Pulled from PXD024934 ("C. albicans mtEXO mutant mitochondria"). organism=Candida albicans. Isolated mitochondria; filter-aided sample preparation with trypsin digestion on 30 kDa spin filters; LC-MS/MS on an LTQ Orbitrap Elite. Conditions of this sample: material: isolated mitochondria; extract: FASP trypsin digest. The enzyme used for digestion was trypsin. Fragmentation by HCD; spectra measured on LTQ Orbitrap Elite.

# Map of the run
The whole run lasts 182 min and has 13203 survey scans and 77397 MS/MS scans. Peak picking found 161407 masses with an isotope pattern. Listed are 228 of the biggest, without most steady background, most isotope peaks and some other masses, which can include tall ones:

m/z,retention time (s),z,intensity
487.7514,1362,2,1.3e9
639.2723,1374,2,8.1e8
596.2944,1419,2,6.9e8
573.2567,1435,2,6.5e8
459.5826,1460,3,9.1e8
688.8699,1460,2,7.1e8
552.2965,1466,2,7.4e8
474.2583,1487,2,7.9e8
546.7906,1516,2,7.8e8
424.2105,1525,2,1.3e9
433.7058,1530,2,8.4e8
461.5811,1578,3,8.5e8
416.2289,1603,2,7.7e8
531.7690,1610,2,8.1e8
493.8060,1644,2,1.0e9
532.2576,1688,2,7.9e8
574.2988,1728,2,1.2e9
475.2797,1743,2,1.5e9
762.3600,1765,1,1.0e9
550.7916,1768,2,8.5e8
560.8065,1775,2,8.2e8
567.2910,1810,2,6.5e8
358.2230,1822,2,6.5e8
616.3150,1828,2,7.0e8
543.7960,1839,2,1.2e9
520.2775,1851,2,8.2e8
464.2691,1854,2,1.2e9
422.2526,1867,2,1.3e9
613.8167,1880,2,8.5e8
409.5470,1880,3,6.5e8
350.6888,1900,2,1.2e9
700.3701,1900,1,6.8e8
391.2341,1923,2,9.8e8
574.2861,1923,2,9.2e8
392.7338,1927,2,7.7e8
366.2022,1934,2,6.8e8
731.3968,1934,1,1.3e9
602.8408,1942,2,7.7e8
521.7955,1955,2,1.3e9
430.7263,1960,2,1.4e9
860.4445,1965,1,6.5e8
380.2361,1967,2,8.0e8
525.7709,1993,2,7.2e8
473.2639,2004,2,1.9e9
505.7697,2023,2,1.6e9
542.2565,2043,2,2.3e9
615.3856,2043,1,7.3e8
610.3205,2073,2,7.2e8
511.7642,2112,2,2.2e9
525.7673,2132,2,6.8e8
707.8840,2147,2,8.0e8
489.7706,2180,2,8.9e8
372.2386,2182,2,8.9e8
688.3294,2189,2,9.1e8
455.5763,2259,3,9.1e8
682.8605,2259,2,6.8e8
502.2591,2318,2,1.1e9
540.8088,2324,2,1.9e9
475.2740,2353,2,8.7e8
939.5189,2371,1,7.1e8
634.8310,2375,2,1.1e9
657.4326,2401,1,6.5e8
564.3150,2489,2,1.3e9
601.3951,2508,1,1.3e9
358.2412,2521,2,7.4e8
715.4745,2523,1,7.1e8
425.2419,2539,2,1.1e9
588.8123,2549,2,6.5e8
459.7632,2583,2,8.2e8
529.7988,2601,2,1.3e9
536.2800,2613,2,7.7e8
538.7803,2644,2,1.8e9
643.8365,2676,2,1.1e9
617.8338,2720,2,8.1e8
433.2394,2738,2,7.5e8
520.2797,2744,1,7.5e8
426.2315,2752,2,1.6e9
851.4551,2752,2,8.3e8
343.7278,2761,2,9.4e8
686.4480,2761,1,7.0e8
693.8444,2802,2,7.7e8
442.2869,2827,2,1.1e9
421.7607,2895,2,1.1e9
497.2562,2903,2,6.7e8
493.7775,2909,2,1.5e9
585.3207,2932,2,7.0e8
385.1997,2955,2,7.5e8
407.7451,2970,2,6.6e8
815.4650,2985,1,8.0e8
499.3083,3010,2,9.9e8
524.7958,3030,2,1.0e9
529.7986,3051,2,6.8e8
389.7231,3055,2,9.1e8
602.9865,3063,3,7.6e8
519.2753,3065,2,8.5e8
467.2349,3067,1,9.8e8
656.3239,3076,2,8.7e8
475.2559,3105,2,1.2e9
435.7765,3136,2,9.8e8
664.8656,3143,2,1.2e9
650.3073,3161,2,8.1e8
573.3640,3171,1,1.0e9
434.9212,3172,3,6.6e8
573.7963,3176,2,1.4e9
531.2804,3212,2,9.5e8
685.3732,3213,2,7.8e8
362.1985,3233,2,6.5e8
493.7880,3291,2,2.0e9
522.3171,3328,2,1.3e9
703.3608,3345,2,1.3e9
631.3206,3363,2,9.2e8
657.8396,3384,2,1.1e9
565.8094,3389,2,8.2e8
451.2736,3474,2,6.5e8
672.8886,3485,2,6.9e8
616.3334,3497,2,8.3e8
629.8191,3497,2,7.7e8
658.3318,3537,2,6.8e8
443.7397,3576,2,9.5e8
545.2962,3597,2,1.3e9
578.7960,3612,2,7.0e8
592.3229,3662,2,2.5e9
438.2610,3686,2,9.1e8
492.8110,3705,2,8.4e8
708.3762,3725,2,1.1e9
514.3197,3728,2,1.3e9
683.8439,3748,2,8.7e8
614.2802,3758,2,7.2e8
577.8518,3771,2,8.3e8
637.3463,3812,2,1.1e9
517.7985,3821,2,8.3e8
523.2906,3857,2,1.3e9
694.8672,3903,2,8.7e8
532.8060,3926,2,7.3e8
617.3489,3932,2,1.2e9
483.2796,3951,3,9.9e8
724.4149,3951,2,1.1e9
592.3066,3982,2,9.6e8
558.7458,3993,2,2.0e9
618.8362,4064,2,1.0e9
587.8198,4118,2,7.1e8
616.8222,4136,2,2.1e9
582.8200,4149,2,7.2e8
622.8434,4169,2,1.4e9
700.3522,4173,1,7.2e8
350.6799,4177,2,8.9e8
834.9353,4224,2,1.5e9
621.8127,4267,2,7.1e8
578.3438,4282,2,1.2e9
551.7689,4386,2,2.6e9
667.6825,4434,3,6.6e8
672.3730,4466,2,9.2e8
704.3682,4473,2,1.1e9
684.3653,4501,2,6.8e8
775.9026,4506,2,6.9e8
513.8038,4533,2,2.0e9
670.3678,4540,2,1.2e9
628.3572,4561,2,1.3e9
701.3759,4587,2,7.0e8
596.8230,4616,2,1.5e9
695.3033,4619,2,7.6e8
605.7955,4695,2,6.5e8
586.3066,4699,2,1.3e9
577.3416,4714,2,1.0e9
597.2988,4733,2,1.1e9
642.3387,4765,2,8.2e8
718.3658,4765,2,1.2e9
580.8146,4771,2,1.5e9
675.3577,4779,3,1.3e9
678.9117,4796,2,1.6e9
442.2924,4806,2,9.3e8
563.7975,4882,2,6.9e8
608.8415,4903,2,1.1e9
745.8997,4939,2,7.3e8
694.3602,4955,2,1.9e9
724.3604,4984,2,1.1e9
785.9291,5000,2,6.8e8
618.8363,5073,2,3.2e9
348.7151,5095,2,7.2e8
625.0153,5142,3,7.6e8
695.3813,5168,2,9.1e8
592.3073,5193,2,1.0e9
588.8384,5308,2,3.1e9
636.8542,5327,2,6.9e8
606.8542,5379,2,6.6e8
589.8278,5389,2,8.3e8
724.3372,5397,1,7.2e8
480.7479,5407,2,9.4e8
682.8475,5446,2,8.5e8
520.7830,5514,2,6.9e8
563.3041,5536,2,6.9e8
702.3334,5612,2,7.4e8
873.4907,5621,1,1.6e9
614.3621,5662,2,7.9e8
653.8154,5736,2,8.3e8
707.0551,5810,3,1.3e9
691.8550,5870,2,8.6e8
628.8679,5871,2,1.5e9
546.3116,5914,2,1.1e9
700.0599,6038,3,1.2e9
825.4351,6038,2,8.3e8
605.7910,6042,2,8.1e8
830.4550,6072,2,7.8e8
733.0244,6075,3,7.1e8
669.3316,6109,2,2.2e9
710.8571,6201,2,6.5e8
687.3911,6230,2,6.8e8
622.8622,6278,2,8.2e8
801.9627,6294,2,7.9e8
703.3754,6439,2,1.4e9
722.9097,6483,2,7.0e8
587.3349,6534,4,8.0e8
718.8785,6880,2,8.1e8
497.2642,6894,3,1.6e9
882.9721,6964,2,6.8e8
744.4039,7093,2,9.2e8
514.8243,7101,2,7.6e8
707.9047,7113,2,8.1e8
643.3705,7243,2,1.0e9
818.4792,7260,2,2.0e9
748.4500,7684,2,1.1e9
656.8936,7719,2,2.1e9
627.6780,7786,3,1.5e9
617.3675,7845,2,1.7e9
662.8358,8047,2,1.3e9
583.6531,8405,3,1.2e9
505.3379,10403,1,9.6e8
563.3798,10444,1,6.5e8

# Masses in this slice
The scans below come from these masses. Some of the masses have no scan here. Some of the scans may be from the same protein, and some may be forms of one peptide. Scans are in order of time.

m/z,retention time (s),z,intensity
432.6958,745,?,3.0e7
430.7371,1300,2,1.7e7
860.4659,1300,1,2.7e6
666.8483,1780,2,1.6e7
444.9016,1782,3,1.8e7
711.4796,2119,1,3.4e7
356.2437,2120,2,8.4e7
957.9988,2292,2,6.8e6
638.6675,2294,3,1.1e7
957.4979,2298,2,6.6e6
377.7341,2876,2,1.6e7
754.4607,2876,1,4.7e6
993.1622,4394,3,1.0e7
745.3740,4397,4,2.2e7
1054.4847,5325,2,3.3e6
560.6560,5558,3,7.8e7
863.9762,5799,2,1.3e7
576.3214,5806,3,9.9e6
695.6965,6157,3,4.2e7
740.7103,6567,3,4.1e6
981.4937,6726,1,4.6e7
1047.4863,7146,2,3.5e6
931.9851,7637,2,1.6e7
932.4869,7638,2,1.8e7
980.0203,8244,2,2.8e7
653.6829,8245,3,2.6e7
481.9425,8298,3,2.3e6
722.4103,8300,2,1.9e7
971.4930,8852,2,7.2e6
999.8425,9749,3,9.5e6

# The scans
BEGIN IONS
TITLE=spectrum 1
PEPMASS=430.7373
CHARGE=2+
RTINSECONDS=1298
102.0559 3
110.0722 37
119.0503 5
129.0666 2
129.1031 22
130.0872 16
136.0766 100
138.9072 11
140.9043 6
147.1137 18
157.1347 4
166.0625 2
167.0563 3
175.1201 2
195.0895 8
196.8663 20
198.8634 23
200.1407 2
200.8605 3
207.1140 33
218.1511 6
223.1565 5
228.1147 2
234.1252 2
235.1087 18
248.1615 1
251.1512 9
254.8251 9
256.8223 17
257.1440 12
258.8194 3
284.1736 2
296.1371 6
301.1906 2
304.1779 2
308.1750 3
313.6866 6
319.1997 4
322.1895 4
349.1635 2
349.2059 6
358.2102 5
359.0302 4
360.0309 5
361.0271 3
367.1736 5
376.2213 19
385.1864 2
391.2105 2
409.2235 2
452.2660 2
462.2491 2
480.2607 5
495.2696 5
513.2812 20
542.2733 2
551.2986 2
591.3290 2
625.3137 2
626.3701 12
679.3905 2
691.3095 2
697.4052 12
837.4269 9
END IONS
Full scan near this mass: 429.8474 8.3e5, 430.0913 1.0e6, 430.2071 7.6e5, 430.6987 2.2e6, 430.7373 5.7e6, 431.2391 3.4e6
Ranked matches:
1) YALHGTAK - 99%
Source protein: Large ribosomal subunit protein eL29 (RPL29, A0A1D8PF57)
Interpreted peaks:
mz,ion
110.0722,imm H
129.1031,y1-H2O
130.0872,y1-NH3
136.0766,imm Y
147.1137,y1
195.0895,int(HG)
200.1407,y2-H2O
207.1140,a2
218.1511,y2
223.1565,int(LH-CO)
234.1252,b4-H2O^2
235.1087,b2
251.1512,int(LH)
257.1440,y5^2
296.1371,int(HGT)
301.1906,y3-H2O
308.1750,int(LHG)
313.6866,y6^2
319.1997,y3
322.1895,int(ALH)
349.2059,y7^2
358.2102,y4-H2O
367.1736,int(HGTA)
376.2213,y4
409.2235,int(LHGT)
495.2696,y5-H2O
513.2812,y5
542.2733,b5
625.3137,b6-H2O
626.3701,y6
679.3905,y7-H2O
697.4052,y7

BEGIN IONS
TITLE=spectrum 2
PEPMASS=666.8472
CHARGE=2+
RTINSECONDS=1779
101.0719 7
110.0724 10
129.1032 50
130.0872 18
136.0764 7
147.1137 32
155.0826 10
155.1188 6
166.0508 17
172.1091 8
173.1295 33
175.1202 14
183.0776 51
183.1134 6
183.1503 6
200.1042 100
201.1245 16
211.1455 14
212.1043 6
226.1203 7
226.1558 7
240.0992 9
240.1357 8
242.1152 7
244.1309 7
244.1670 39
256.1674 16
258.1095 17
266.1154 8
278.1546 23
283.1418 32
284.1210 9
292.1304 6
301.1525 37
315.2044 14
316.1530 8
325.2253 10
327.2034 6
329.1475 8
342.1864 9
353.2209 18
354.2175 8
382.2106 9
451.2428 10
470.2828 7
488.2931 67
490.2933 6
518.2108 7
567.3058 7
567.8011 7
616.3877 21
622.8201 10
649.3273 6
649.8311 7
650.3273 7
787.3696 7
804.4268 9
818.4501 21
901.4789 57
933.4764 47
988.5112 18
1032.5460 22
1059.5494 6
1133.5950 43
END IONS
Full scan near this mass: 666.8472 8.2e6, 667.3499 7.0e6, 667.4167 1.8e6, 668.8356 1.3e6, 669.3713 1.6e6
Ranked matches:
1) AQTVDSDKPLMK - 99%
Source protein: Faa2-1p (FAA2-1, A0A1D8PHL1)
Interpreted peaks:
mz,ion
101.0719,imm Q
129.1032,y1-H2O
130.0872,y1-NH3
147.1137,y1
172.1091,a2
173.1295,int(TV-CO)
183.0776,b2-NH3
183.1134,int(TV-H2O)
183.1503,int(PL-CO)
200.1042,b2
201.1245,int(TV)
211.1455,int(PL)
226.1558,int(KP)
244.1309,int(DK)
278.1546,y2
283.1418,b3-H2O
301.1525,b3
316.1530,int(TVD)
342.1864,int(PLM)
382.2106,b4-H2O
470.2828,y4-H2O
488.2931,y4
567.3058,y10^2
616.3877,y5
622.8201,y11-NH3^2
818.4501,y7
933.4764,y8
1032.5460,y9
1133.5950,y10

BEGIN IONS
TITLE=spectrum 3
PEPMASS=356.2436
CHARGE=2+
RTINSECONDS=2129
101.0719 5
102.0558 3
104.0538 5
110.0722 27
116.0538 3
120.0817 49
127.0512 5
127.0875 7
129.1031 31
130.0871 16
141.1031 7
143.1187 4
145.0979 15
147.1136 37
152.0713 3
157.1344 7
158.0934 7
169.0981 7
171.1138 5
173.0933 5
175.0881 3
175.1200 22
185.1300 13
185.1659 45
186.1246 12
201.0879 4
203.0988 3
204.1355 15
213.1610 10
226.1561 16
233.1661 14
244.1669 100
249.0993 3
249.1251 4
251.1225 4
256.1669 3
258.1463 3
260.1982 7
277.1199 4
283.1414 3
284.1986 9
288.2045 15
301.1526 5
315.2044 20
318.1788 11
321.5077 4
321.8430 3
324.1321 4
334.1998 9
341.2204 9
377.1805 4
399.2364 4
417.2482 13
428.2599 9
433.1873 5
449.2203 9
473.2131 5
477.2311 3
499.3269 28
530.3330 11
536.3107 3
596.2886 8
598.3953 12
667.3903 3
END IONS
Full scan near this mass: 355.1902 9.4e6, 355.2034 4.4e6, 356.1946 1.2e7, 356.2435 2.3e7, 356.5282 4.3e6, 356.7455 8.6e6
Ranked matches:
1) IVALAPK - 99%
Source protein: Large ribosomal subunit protein uL14m (CAALFM_C500130CA, A0A1D8PMU5)
Interpreted peaks:
mz,ion
129.1031,y1-H2O
130.0871,y1-NH3
147.1136,y1
185.1659,a2
213.1610,b2
226.1561,y2-H2O
244.1669,y2
256.1669,int(ALA)
284.1986,b3
315.2044,y3
499.3269,y5
598.3953,y6

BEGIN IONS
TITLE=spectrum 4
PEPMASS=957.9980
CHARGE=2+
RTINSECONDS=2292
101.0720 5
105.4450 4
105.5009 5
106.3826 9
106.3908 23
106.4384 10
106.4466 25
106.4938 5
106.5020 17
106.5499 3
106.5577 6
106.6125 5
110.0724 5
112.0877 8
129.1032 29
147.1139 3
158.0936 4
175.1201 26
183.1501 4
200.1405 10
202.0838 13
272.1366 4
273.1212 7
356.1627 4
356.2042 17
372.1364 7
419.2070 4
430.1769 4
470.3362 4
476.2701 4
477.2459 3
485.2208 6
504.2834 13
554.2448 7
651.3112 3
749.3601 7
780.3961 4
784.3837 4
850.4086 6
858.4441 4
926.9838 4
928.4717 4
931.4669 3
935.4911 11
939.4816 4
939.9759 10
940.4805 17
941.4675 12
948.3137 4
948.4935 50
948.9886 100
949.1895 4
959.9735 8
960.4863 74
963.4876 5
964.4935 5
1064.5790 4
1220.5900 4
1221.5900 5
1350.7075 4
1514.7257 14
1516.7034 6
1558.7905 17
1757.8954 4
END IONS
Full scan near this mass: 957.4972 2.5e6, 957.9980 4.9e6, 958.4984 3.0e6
Ranked matches:
1) QARPLQQELTGQSSTNR picked at isotope +1 - 99%
Source protein: Large ribosomal subunit protein uL14m (CAALFM_C500130CA, A0A1D8PMU5)
Interpreted peaks:
mz,ion
101.0720,a1
112.0877,imm R-NH3
158.0936,y1-NH3
175.1201,y1
272.1366,y2-NH3
273.1212,int(GQS)
356.2042,b3
477.2459,y4
749.3601,y7
850.4086,y8
948.4935,precursor-H2O^2
948.9886,precursor-NH3^2
963.4876,y9
964.4935,y9 iso1
1064.5790,b9
1220.5900,y11
1221.5900,y11 iso1
1350.7075,b12
1558.7905,y14

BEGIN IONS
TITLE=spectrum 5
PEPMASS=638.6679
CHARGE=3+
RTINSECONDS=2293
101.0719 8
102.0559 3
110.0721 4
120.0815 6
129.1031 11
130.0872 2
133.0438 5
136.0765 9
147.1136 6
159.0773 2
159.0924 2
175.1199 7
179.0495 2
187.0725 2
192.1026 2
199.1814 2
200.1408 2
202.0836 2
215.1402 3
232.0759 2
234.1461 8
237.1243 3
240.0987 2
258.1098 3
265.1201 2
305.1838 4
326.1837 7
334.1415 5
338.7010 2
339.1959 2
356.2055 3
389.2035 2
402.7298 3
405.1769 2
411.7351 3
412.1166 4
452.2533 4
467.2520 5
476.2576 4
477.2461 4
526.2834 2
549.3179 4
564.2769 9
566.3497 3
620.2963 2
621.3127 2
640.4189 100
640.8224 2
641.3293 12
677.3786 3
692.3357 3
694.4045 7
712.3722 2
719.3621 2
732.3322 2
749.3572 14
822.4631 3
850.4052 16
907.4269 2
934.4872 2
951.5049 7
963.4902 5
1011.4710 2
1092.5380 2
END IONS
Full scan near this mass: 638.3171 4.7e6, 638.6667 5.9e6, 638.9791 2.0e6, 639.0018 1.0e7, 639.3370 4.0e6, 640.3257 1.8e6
Ranked matches:
1) QARPLQQELTGQSSTNR - 99%
Source protein: Large ribosomal subunit protein uL14m (CAALFM_C500130CA, A0A1D8PMU5)
Interpreted peaks:
mz,ion
101.0719,a1
102.0559,imm E
175.1199,y1
338.7010,b6-H2O^2
339.1959,b6-NH3^2
356.2055,b3
402.7298,b7-H2O^2
411.7351,b7^2
467.2520,b8-H2O^2
476.2576,b8^2
477.2461,y4
549.3179,b5-NH3
564.2769,y5
566.3497,b5
677.3786,b6-NH3
692.3357,y6
694.4045,b6
732.3322,y7-NH3
749.3572,y7
822.4631,b7
850.4052,y8
934.4872,b8-NH3
951.5049,b8
963.4902,y9
1092.5380,y10

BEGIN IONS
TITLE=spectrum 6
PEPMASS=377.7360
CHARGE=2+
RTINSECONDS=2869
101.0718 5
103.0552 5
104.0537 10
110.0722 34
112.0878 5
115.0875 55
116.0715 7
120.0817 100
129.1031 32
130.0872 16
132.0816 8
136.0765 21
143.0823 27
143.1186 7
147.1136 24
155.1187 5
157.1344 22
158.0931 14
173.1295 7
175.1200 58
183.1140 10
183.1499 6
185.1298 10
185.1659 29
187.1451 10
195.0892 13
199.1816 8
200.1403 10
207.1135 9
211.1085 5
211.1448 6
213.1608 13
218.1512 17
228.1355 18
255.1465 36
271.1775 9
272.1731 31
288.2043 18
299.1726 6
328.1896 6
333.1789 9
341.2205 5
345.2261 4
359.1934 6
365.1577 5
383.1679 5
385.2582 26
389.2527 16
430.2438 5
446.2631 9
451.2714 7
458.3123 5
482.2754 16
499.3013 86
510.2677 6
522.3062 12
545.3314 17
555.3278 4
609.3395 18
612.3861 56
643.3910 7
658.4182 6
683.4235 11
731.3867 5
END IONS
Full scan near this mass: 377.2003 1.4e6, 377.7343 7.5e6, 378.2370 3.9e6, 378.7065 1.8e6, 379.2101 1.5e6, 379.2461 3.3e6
Ranked matches:
1) AALNLPR - 99%
Source protein: Faa2-1p (FAA2-1, A0A1D8PHL1)
Interpreted peaks:
mz,ion
112.0878,imm R-NH3
115.0875,a2
143.0823,b2
158.0931,y1-NH3
175.1200,y1
255.1465,y2-NH3
272.1731,y2
299.1726,int(ALN)
341.2205,int(LNL)
385.2582,y3
482.2754,y4-NH3
499.3013,y4
612.3861,y5
683.4235,y6

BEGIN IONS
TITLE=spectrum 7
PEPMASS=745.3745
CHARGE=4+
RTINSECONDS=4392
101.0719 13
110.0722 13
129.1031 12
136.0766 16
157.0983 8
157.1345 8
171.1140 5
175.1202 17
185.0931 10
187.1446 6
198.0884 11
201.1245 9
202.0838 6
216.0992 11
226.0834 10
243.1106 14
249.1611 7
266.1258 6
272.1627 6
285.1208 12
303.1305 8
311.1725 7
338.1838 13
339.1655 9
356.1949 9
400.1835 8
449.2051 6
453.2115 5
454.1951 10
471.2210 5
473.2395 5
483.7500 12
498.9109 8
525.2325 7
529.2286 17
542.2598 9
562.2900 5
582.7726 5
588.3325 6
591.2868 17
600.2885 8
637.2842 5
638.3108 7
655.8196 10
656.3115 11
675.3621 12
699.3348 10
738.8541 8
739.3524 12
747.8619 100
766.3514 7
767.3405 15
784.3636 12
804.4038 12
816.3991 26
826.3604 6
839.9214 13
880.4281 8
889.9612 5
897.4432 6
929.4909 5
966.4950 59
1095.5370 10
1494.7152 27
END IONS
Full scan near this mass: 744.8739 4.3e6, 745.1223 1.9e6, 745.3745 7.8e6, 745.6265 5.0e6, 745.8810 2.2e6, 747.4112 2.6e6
Ranked matches:
1) QNLDANQISNTVAIPSSQEPGHSHIYR picked at isotope +2 - 98%
Source protein: Faa2-1p (FAA2-1, A0A1D8PHL1)
Interpreted peaks:
mz,ion
101.0719,a1
110.0722,imm H
136.0766,imm Y
157.0983,int(PS-CO)
171.1140,int(VA)
175.1202,y1
185.0931,int(PS)
198.0884,int(NT-H2O)
201.1245,int(IS)
202.0838,int(SN)
216.0992,int(NT)
226.0834,b2-NH3
243.1106,b2
272.1627,int(TVA)
285.1208,int(SNT-H2O)
303.1305,int(SNT)
338.1838,y2
339.1655,b3-NH3
356.1949,b3
400.1835,int(PSSQ)
453.2115,b4-H2O
454.1951,b4-NH3
471.2210,b4
483.7500,y8^2
498.9109,y13^3
525.2325,b5-NH3
529.2286,int(PSSQE)
542.2598,b5
588.3325,y4
655.8196,y11^2
675.3621,y5
699.3348,y12^2
738.8541,y13-H2O^2
739.3524,y13-NH3^2
747.8619,y13^2
766.3514,b7-H2O
767.3405,b7-NH3
784.3636,b7
804.4038,y14^2
839.9214,y15^2
880.4281,b25^3
897.4432,b8
966.4950,y8
1095.5370,y9
1494.7152,y13

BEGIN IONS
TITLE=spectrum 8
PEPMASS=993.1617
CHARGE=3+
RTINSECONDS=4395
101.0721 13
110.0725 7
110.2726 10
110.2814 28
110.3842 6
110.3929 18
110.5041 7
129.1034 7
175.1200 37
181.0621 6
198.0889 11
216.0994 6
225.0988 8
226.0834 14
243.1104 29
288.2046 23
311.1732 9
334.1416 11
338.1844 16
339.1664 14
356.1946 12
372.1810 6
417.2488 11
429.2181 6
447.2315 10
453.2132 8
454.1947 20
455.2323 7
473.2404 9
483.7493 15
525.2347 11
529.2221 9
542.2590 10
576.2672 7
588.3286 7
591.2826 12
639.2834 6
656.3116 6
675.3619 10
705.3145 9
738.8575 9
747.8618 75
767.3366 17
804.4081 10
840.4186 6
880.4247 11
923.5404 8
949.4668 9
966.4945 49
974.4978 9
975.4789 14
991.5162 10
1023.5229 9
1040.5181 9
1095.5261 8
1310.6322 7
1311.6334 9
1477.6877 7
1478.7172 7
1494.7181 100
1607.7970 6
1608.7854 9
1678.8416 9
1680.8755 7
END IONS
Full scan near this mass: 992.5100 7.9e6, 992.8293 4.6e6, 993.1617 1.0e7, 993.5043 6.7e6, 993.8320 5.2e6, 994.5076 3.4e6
Ranked matches:
1) QNLDANQISNTVAIPSSQEPGHSHIYR picked at isotope +1 - 90%
Source protein: Faa2-1p (FAA2-1, A0A1D8PHL1)
Interpreted peaks:
mz,ion
101.0721,a1
110.0725,imm H
175.1200,y1
198.0889,int(NT-H2O)
216.0994,int(NT)
225.0988,b2-H2O
226.0834,b2-NH3
243.1104,b2
338.1844,y2
339.1664,b3-NH3
356.1946,b3
453.2132,b4-H2O
454.1947,b4-NH3
483.7493,y8^2
525.2347,b5-NH3
542.2590,b5
588.3286,y4
639.2834,b6-NH3
675.3619,y5
738.8575,y13-H2O^2
747.8618,y13^2
767.3366,b7-NH3
804.4081,y14^2
880.4247,b8-NH3
949.4668,y8-NH3
966.4945,y8
1040.5181,y19^2
1310.6322,y11
1311.6334,b25-NH3^2
1477.6877,y13-NH3
1494.7181,y13
1607.7970,y14
1678.8416,y15

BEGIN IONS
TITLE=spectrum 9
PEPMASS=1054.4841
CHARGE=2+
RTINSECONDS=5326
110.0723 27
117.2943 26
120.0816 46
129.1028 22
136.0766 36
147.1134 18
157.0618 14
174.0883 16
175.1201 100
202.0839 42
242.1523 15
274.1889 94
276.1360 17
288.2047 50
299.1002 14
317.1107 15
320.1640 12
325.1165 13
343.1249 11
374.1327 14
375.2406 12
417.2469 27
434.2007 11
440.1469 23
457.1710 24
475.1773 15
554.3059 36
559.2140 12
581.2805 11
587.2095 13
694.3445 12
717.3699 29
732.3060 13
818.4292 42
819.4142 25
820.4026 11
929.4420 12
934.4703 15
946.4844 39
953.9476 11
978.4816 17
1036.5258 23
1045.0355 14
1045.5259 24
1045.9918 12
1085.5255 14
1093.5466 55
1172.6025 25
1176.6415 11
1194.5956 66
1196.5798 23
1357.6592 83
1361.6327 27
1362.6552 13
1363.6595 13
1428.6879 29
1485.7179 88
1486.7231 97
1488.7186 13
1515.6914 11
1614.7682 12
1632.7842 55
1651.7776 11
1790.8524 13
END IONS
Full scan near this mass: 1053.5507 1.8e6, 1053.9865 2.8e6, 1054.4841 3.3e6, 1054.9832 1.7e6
Ranked matches:
1) NSDGTFGAYTFQTYHEIR picked at isotope +1 - 99%
Source protein: Faa2-1p (FAA2-1, A0A1D8PHL1)
Interpreted peaks:
mz,ion
110.0723,imm H
120.0816,imm F
136.0766,imm Y
174.0883,a2
175.1201,y1
202.0839,b2
276.1360,int(FQ)
288.2047,y2
299.1002,b3-H2O
317.1107,b3
374.1327,b4
417.2469,y3
457.1710,b5-H2O
475.1773,b5
554.3059,y4
717.3699,y5
732.3060,b8-H2O
929.4420,y7-NH3
946.4844,y7
1093.5466,y8
1194.5956,y9
1357.6592,y10
1428.6879,y11
1485.7179,y12
1486.7231,y12 iso1
1614.7682,y13-H2O
1632.7842,y13
1790.8524,y15

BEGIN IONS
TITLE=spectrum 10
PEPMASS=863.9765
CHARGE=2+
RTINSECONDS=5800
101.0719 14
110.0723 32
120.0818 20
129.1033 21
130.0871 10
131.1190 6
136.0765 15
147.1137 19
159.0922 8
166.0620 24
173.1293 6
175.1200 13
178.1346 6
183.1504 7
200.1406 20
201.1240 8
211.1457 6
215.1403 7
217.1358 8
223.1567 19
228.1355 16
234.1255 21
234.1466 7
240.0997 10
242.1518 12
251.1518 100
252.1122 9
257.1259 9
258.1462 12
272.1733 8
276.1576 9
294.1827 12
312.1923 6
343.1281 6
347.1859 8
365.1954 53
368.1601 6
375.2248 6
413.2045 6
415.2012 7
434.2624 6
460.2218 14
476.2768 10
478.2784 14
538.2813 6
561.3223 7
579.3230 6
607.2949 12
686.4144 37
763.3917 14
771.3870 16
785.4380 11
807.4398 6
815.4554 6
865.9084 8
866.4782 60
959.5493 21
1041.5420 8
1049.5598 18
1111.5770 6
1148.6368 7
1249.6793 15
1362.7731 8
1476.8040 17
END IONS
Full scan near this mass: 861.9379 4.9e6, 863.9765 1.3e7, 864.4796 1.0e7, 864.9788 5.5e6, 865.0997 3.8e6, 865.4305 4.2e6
Ranked matches:
1) LHNITVSFEPLTVEK - 99%
Source protein: Faa2-1p (FAA2-1, A0A1D8PHL1)
Interpreted peaks:
mz,ion
110.0723,imm H
120.0818,imm F
129.1033,y1-H2O
130.0871,y1-NH3
147.1137,y1
173.1293,int(TV-CO)
183.1504,int(PL-CO)
200.1406,int(NI-CO)
201.1240,int(TV)
211.1457,int(PL)
215.1403,int(IT)
223.1567,a2
228.1355,int(NI)
251.1518,b2
252.1122,int(HN)
258.1462,y2-H2O
276.1576,y2
294.1827,int(PLT-H2O)
312.1923,int(PLT)
347.1859,b3-H2O
365.1954,b3
375.2248,y3
476.2768,y4
478.2784,b4
561.3223,b5-H2O
579.3230,b5
686.4144,y6
807.4398,y14^2
815.4554,y7
1041.5420,b9
1049.5598,y9
1148.6368,y10
1249.6793,y11
1362.7731,y12
1476.8040,y13

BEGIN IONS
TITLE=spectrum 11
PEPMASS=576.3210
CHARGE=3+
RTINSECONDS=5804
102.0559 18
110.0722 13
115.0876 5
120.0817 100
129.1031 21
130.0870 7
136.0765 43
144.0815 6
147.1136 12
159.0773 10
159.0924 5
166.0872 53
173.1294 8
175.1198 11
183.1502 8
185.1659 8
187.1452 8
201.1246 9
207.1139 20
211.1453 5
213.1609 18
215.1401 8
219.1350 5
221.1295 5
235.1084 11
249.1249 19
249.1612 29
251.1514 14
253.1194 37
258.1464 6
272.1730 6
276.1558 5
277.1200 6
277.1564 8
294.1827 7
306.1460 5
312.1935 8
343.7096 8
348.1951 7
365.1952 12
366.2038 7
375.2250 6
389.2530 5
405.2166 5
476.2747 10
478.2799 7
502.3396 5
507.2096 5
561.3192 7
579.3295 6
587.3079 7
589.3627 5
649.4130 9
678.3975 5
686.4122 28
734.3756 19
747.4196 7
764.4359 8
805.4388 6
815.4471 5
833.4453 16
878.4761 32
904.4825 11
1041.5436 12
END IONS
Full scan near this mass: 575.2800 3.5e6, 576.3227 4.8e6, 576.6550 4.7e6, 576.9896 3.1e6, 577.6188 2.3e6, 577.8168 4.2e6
Same neutral mass as scan 10, at another charge and at about the same time. The peaks in common include that scan's b4, b5, b9, y1, y2, y3, y4 and y6.
Ranked matches:
1) LHNITVSFEPLTVEK - 99%
Source protein: Faa2-1p (FAA2-1, A0A1D8PHL1)
Interpreted peaks:
mz,ion
102.0559,imm E
110.0722,imm H
120.0817,imm F
129.1031,y1-H2O
130.0870,y1-NH3
147.1136,y1
251.1514,b2
258.1464,y2-H2O
276.1558,y2
294.1827,int(PLT-H2O)
312.1935,int(PLT)
343.7096,y6^2
365.1952,b3
375.2250,y3
476.2747,y4
478.2799,b4
561.3192,b5-H2O
579.3295,b5
589.3627,y5
678.3975,b6
686.4122,y6
747.4196,b7-H2O
1041.5436,b9

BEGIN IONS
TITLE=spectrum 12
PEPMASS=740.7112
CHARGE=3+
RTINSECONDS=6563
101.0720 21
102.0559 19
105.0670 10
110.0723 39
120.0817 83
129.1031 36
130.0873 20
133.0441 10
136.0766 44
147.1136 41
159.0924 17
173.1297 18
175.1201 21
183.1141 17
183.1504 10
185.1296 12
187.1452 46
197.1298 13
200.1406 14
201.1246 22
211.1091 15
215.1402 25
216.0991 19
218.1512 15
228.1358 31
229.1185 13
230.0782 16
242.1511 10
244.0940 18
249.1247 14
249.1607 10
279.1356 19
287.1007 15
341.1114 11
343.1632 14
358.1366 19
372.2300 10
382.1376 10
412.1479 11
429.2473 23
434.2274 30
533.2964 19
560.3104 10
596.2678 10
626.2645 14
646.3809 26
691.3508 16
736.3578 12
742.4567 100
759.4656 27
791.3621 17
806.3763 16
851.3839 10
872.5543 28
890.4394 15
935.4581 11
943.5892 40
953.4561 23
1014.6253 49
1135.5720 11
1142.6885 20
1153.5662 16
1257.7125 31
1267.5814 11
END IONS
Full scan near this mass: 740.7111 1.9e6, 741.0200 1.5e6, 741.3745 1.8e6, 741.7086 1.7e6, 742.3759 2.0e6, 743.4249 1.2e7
Ranked matches:
1) LTSLAHENSISLFDMGQVEK picked at isotope +1 - 90%
Source protein: Faa2-1p (FAA2-1, A0A1D8PHL1)
Interpreted peaks:
mz,ion
101.0720,imm Q
102.0559,imm E
110.0723,imm H
120.0817,imm F
129.1031,y1-H2O
130.0873,y1-NH3
147.1136,y1
187.1452,a2
197.1298,b2-H2O
215.1402,b2
560.3104,y5
691.3508,y6
806.3763,y7
935.4581,b9-H2O
953.4561,b9
1135.5720,b11-H2O
1153.5662,b11

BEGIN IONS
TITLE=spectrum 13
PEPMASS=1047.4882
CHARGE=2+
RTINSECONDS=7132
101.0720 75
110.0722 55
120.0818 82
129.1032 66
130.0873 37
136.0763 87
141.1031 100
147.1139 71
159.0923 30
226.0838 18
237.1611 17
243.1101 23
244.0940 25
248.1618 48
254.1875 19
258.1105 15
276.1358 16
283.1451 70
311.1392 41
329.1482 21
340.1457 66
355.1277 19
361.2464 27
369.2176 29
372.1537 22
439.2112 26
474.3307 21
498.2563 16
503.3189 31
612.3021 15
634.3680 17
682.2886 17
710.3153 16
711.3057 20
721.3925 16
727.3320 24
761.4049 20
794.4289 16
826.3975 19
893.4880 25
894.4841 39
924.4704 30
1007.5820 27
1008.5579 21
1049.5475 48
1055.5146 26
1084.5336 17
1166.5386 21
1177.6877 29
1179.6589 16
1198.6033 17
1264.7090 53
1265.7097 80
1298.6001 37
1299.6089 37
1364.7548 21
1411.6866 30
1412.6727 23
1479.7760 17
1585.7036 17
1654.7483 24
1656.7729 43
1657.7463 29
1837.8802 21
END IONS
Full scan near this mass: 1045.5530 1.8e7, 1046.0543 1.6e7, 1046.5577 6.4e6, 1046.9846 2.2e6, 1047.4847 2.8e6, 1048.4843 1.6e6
Ranked matches:
1) YFQNEIDQMYEEGSLVK picked at isotope +1 - 99%
Source protein: Faa2-1p (FAA2-1, A0A1D8PHL1)
Interpreted peaks:
mz,ion
101.0720,imm Q
120.0818,imm F
129.1032,y1-H2O
130.0873,y1-NH3
136.0763,imm Y
147.1139,y1
283.1451,a2
311.1392,b2
372.1537,int(QNE)
503.3189,y5
682.2886,b5
761.4049,y7
924.4704,y8
1055.5146,y9
1166.5386,y10-NH3
1298.6001,y11
1299.6089,y11 iso1
1411.6866,y12
1654.7483,y14

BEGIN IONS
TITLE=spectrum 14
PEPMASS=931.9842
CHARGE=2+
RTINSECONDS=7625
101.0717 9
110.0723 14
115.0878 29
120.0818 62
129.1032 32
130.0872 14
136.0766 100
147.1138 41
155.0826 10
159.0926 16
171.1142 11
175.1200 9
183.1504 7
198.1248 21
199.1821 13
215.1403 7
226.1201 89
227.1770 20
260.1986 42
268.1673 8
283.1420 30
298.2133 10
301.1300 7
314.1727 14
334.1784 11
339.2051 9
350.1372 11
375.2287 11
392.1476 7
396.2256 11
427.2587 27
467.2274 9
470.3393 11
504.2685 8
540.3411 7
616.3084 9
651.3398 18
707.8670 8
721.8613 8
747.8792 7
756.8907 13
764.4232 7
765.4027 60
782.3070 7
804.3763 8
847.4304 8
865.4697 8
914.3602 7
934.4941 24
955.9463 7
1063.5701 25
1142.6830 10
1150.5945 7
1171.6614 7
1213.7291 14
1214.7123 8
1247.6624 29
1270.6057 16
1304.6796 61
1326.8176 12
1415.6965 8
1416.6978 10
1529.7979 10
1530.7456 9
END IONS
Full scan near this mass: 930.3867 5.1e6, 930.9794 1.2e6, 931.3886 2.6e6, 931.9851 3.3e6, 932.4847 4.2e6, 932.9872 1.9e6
Ranked matches:
1) IGYPQGPSPTTLFEDIK - 99%
Source protein: Faa2-1p (FAA2-1, A0A1D8PHL1)
Interpreted peaks:
mz,ion
101.0717,imm Q
120.0818,imm F
129.1032,y1-H2O
130.0872,y1-NH3
136.0766,imm Y
147.1138,y1
155.0826,int(GP)
171.1142,b2
198.1248,int(PQ-CO)
215.1403,int(TL)
226.1201,int(PQ)
260.1986,y2
283.1420,int(PQG)
334.1784,b3
375.2287,y3
392.1476,int(FED)
467.2274,int(PQGPS)
504.2685,y4
616.3084,b6
651.3398,y5
707.8670,y13-H2O^2
756.8907,y14-NH3^2
764.4232,y6
765.4027,y14^2
865.4697,y7
1063.5701,y9
1150.5945,y10
1247.6624,y11
1304.6796,y12
1529.7979,y14

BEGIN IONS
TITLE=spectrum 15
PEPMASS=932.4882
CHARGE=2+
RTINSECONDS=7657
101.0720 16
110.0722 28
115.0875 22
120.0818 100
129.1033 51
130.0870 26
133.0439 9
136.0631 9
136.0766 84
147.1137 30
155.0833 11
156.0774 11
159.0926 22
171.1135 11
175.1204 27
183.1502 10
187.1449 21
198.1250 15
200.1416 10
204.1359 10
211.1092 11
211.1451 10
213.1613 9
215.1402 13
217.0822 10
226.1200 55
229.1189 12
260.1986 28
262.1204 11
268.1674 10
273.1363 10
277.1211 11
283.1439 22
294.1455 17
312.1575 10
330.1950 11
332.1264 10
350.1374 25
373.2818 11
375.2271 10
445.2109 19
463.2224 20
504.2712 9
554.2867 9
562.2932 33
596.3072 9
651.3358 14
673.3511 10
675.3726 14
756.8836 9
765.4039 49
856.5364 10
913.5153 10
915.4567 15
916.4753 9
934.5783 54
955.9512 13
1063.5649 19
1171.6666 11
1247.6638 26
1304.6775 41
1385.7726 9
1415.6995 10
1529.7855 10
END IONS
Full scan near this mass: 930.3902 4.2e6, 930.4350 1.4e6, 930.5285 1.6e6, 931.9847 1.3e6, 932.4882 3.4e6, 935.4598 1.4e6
Ranked matches:
1) IGYPQGPSPTTLFEDIK picked at isotope +1 - 99%
Source protein: Faa2-1p (FAA2-1, A0A1D8PHL1)
Interpreted peaks:
mz,ion
101.0720,imm Q
120.0818,imm F
129.1033,y1-H2O
130.0870,y1-NH3
136.0766,imm Y
147.1137,y1
171.1135,b2
260.1986,y2
283.1439,int(PQG)
375.2271,y3
504.2712,y4
651.3358,y5
756.8836,y14-NH3^2
765.4039,y14^2
1063.5649,y9
1247.6638,y11
1304.6775,y12
1415.6995,y13-NH3
1529.7855,y14

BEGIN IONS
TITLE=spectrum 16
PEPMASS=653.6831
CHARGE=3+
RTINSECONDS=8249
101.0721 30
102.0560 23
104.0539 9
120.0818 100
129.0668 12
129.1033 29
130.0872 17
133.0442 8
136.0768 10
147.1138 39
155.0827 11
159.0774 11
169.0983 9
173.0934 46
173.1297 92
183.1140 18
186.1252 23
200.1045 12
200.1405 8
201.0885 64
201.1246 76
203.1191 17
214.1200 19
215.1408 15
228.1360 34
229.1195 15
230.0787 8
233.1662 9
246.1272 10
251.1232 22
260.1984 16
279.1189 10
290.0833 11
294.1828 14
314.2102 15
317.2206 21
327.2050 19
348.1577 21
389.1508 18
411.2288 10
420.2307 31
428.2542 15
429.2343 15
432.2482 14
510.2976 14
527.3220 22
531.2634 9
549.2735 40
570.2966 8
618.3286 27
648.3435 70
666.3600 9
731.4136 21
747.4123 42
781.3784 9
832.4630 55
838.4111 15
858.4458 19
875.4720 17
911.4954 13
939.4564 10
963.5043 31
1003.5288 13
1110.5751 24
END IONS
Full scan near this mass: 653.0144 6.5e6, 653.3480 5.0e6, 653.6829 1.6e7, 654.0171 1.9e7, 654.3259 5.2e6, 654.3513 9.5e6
Ranked matches:
1) SLLNVIDNSGAQVVEC[+57.0215]IK - 99%
Source protein: Large ribosomal subunit protein uL14m (CAALFM_C500130CA, A0A1D8PMU5)
Interpreted peaks:
mz,ion
101.0721,imm Q
102.0560,imm E
129.1033,y1-H2O
130.0872,y1-NH3
133.0442,imm C(cam)
147.1138,y1
173.1297,a2
183.1140,b2-H2O
201.1246,b2
260.1984,y2
314.2102,b3
327.2050,int(LNV)
389.1508,int(VEC[+57.0215])
411.2288,b4-NH3
420.2307,y3
428.2542,b4
429.2343,y7-H2O^2
510.2976,b5-NH3
527.3220,b5
531.2634,y4-H2O
549.2735,y4
648.3435,y5
747.4123,y6
858.4458,y7-NH3
875.4720,y7
1003.5288,y9

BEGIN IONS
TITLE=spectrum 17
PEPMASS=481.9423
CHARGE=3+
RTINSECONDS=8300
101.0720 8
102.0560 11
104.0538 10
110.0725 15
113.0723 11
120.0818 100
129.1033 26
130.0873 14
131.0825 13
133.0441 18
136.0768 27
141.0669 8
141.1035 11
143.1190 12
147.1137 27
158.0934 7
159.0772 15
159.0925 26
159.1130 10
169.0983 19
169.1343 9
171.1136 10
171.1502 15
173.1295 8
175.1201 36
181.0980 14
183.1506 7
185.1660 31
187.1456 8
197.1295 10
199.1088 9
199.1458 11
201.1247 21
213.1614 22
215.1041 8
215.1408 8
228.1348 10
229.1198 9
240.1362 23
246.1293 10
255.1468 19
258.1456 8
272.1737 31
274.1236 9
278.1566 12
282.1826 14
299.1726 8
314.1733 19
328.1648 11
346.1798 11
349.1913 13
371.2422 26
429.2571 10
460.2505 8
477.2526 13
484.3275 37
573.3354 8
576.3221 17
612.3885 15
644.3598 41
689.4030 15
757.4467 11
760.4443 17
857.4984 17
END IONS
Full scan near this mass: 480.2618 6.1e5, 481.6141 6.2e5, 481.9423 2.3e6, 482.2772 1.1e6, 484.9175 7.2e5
Ranked matches:
1) VLEPTFLC[+57.0215]LVPR - 99%
Source protein: Faa2-1p (FAA2-1, A0A1D8PHL1)
Interpreted peaks:
mz,ion
102.0560,imm E
120.0818,imm F
133.0441,imm C(cam)
158.0934,y1-NH3
175.1201,y1
185.1660,a2
213.1614,b2
255.1468,y2-NH3
272.1737,y2
314.1733,y5-NH3^2
346.1798,int(PTF)
371.2422,y3
484.3275,y4
644.3598,y5
757.4467,y6
Likely co-fragmented peptide: GTVVDIPALVQAMK (3+), giving y1 147.1137, b2 159.0772, b3 258.1456, y2 278.1566, y3 349.1913, y4 477.2526, y5 576.3221, y6 689.4030, y7 760.4443, y8 857.4984

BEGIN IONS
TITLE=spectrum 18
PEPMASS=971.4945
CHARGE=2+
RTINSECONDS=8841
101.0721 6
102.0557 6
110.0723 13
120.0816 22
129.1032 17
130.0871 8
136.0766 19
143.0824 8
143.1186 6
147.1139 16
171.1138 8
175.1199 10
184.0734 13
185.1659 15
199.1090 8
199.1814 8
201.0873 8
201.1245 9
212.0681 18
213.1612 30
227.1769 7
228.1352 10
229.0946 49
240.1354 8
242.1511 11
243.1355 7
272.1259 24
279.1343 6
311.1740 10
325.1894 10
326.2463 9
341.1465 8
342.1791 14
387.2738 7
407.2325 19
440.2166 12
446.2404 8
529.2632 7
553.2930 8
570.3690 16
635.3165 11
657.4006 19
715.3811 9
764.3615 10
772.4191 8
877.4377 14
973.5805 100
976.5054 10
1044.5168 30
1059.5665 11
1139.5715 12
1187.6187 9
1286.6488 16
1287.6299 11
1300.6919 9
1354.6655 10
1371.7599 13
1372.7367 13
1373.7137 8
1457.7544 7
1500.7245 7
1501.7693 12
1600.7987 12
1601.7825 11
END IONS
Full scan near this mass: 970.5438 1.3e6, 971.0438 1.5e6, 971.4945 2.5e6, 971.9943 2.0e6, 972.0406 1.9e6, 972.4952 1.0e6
Ranked matches:
1) NNLGSGIFYVLENNPYK - 99%
Source protein: Faa2-1p (FAA2-1, A0A1D8PHL1)
Interpreted peaks:
mz,ion
102.0557,imm E
120.0816,imm F
129.1032,y1-H2O
130.0871,y1-NH3
136.0766,imm Y
147.1139,y1
212.0681,b2-NH3
229.0946,b2
342.1791,b3
407.2325,y3
635.3165,y5
764.3615,y6
877.4377,y7
976.5054,y8
1139.5715,y9
1286.6488,y10
1600.7987,y14
Likely co-fragmented peptide: AAELSVALQSTVDSPLNVK (2+), giving b2 143.0824, b3 272.1259, y6 657.4006, y7 772.4191, y10 1059.5665, y13 1371.7599

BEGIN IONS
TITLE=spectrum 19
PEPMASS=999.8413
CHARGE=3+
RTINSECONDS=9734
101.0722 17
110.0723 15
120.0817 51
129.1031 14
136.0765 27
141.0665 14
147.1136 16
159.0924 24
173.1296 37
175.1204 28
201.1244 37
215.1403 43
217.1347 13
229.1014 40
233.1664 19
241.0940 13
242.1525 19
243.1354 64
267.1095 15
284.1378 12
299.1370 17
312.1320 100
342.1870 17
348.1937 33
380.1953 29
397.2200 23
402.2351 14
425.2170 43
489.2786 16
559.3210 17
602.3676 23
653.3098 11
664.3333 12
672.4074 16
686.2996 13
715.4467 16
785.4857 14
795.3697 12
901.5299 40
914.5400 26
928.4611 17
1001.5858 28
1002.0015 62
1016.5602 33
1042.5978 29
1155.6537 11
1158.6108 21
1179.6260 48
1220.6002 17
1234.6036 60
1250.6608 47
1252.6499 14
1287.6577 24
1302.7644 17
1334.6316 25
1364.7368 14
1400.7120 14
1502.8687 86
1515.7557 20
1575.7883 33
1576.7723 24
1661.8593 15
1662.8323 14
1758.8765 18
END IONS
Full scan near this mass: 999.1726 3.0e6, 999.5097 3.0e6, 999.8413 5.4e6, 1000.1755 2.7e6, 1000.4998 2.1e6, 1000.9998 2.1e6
Ranked matches:
1) LELQQQEDHVNPSNLAYDWLLNSLR picked at isotope +2 - 85%
Source protein: Faa2-1p (FAA2-1, A0A1D8PHL1)
Interpreted peaks:
mz,ion
101.0722,imm Q
110.0723,imm H
136.0765,imm Y
159.0924,imm W
175.1204,y1
215.1403,a2
243.1354,b2
299.1370,int(NPS)
348.1937,int(LAY)
489.2786,y4
602.3676,y5
715.4467,y6
901.5299,y7
1016.5602,y8
1179.6260,y9
1220.6002,b10
1250.6608,y10
1334.6316,b11
1661.8593,y14
1758.8765,y15-NH3

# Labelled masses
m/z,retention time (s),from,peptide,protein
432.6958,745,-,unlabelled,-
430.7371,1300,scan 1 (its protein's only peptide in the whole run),YALHGTAK,RPL29 (rests on one peptide)
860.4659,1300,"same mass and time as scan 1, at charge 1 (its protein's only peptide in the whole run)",YALHGTAK,RPL29 (rests on one peptide)
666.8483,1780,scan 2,AQTVDSDKPLMK,FAA2-1
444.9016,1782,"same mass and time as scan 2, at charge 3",AQTVDSDKPLMK,FAA2-1
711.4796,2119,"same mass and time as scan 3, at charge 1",IVALAPK,Large ribosomal subunit protein uL14m (A0A1D8PMU5)
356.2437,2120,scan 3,IVALAPK,Large ribosomal subunit protein uL14m (A0A1D8PMU5)
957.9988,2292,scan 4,QARPLQQELTGQSSTNR picked at isotope +1,Large ribosomal subunit protein uL14m (A0A1D8PMU5)
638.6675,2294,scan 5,QARPLQQELTGQSSTNR,Large ribosomal subunit protein uL14m (A0A1D8PMU5)
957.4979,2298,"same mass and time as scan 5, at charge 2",QARPLQQELTGQSSTNR,Large ribosomal subunit protein uL14m (A0A1D8PMU5)
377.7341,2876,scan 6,AALNLPR,FAA2-1
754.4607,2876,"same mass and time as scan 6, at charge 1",AALNLPR,FAA2-1
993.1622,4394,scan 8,QNLDANQISNTVAIPSSQEPGHSHIYR picked at isotope +1,FAA2-1
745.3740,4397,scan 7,QNLDANQISNTVAIPSSQEPGHSHIYR picked at isotope +2,FAA2-1
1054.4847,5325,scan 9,NSDGTFGAYTFQTYHEIR picked at isotope +1,FAA2-1
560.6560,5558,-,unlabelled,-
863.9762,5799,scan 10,LHNITVSFEPLTVEK,FAA2-1
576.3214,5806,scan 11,LHNITVSFEPLTVEK,FAA2-1
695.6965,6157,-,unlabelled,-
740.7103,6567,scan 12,LTSLAHENSISLFDMGQVEK picked at isotope +1,FAA2-1
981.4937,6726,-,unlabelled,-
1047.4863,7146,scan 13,YFQNEIDQMYEEGSLVK picked at isotope +1,FAA2-1
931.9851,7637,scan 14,IGYPQGPSPTTLFEDIK,FAA2-1
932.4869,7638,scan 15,IGYPQGPSPTTLFEDIK picked at isotope +1,FAA2-1
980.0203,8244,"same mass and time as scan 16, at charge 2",SLLNVIDNSGAQVVEC[+57.0215]IK,Large ribosomal subunit protein uL14m (A0A1D8PMU5)
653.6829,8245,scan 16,SLLNVIDNSGAQVVEC[+57.0215]IK,Large ribosomal subunit protein uL14m (A0A1D8PMU5)
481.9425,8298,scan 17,VLEPTFLC[+57.0215]LVPR,FAA2-1
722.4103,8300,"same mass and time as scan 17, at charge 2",VLEPTFLC[+57.0215]LVPR,FAA2-1
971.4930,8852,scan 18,NNLGSGIFYVLENNPYK,FAA2-1
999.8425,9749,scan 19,LELQQQEDHVNPSNLAYDWLLNSLR picked at isotope +2,FAA2-1

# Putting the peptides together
- Scans 2, 6, 7, 8, 9, 10, 11, 12, 13, 14, 15, 17, 18 and 19: 11 peptides of Faa2-1p (FAA2-1, A0A1D8PHL1). These scans cover residues 19-45, 87-104, 108-124, 234-253, 338-366, 377-388, 399-423, 451-457, 666-680 and 697-713 of its 717 residues.
- Scans 3, 4, 5 and 16: 3 peptides of Large ribosomal subunit protein uL14m (CAALFM_C500130CA, A0A1D8PMU5). These scans cover residues 6-23, 45-61 and 124-130 of its 132 residues.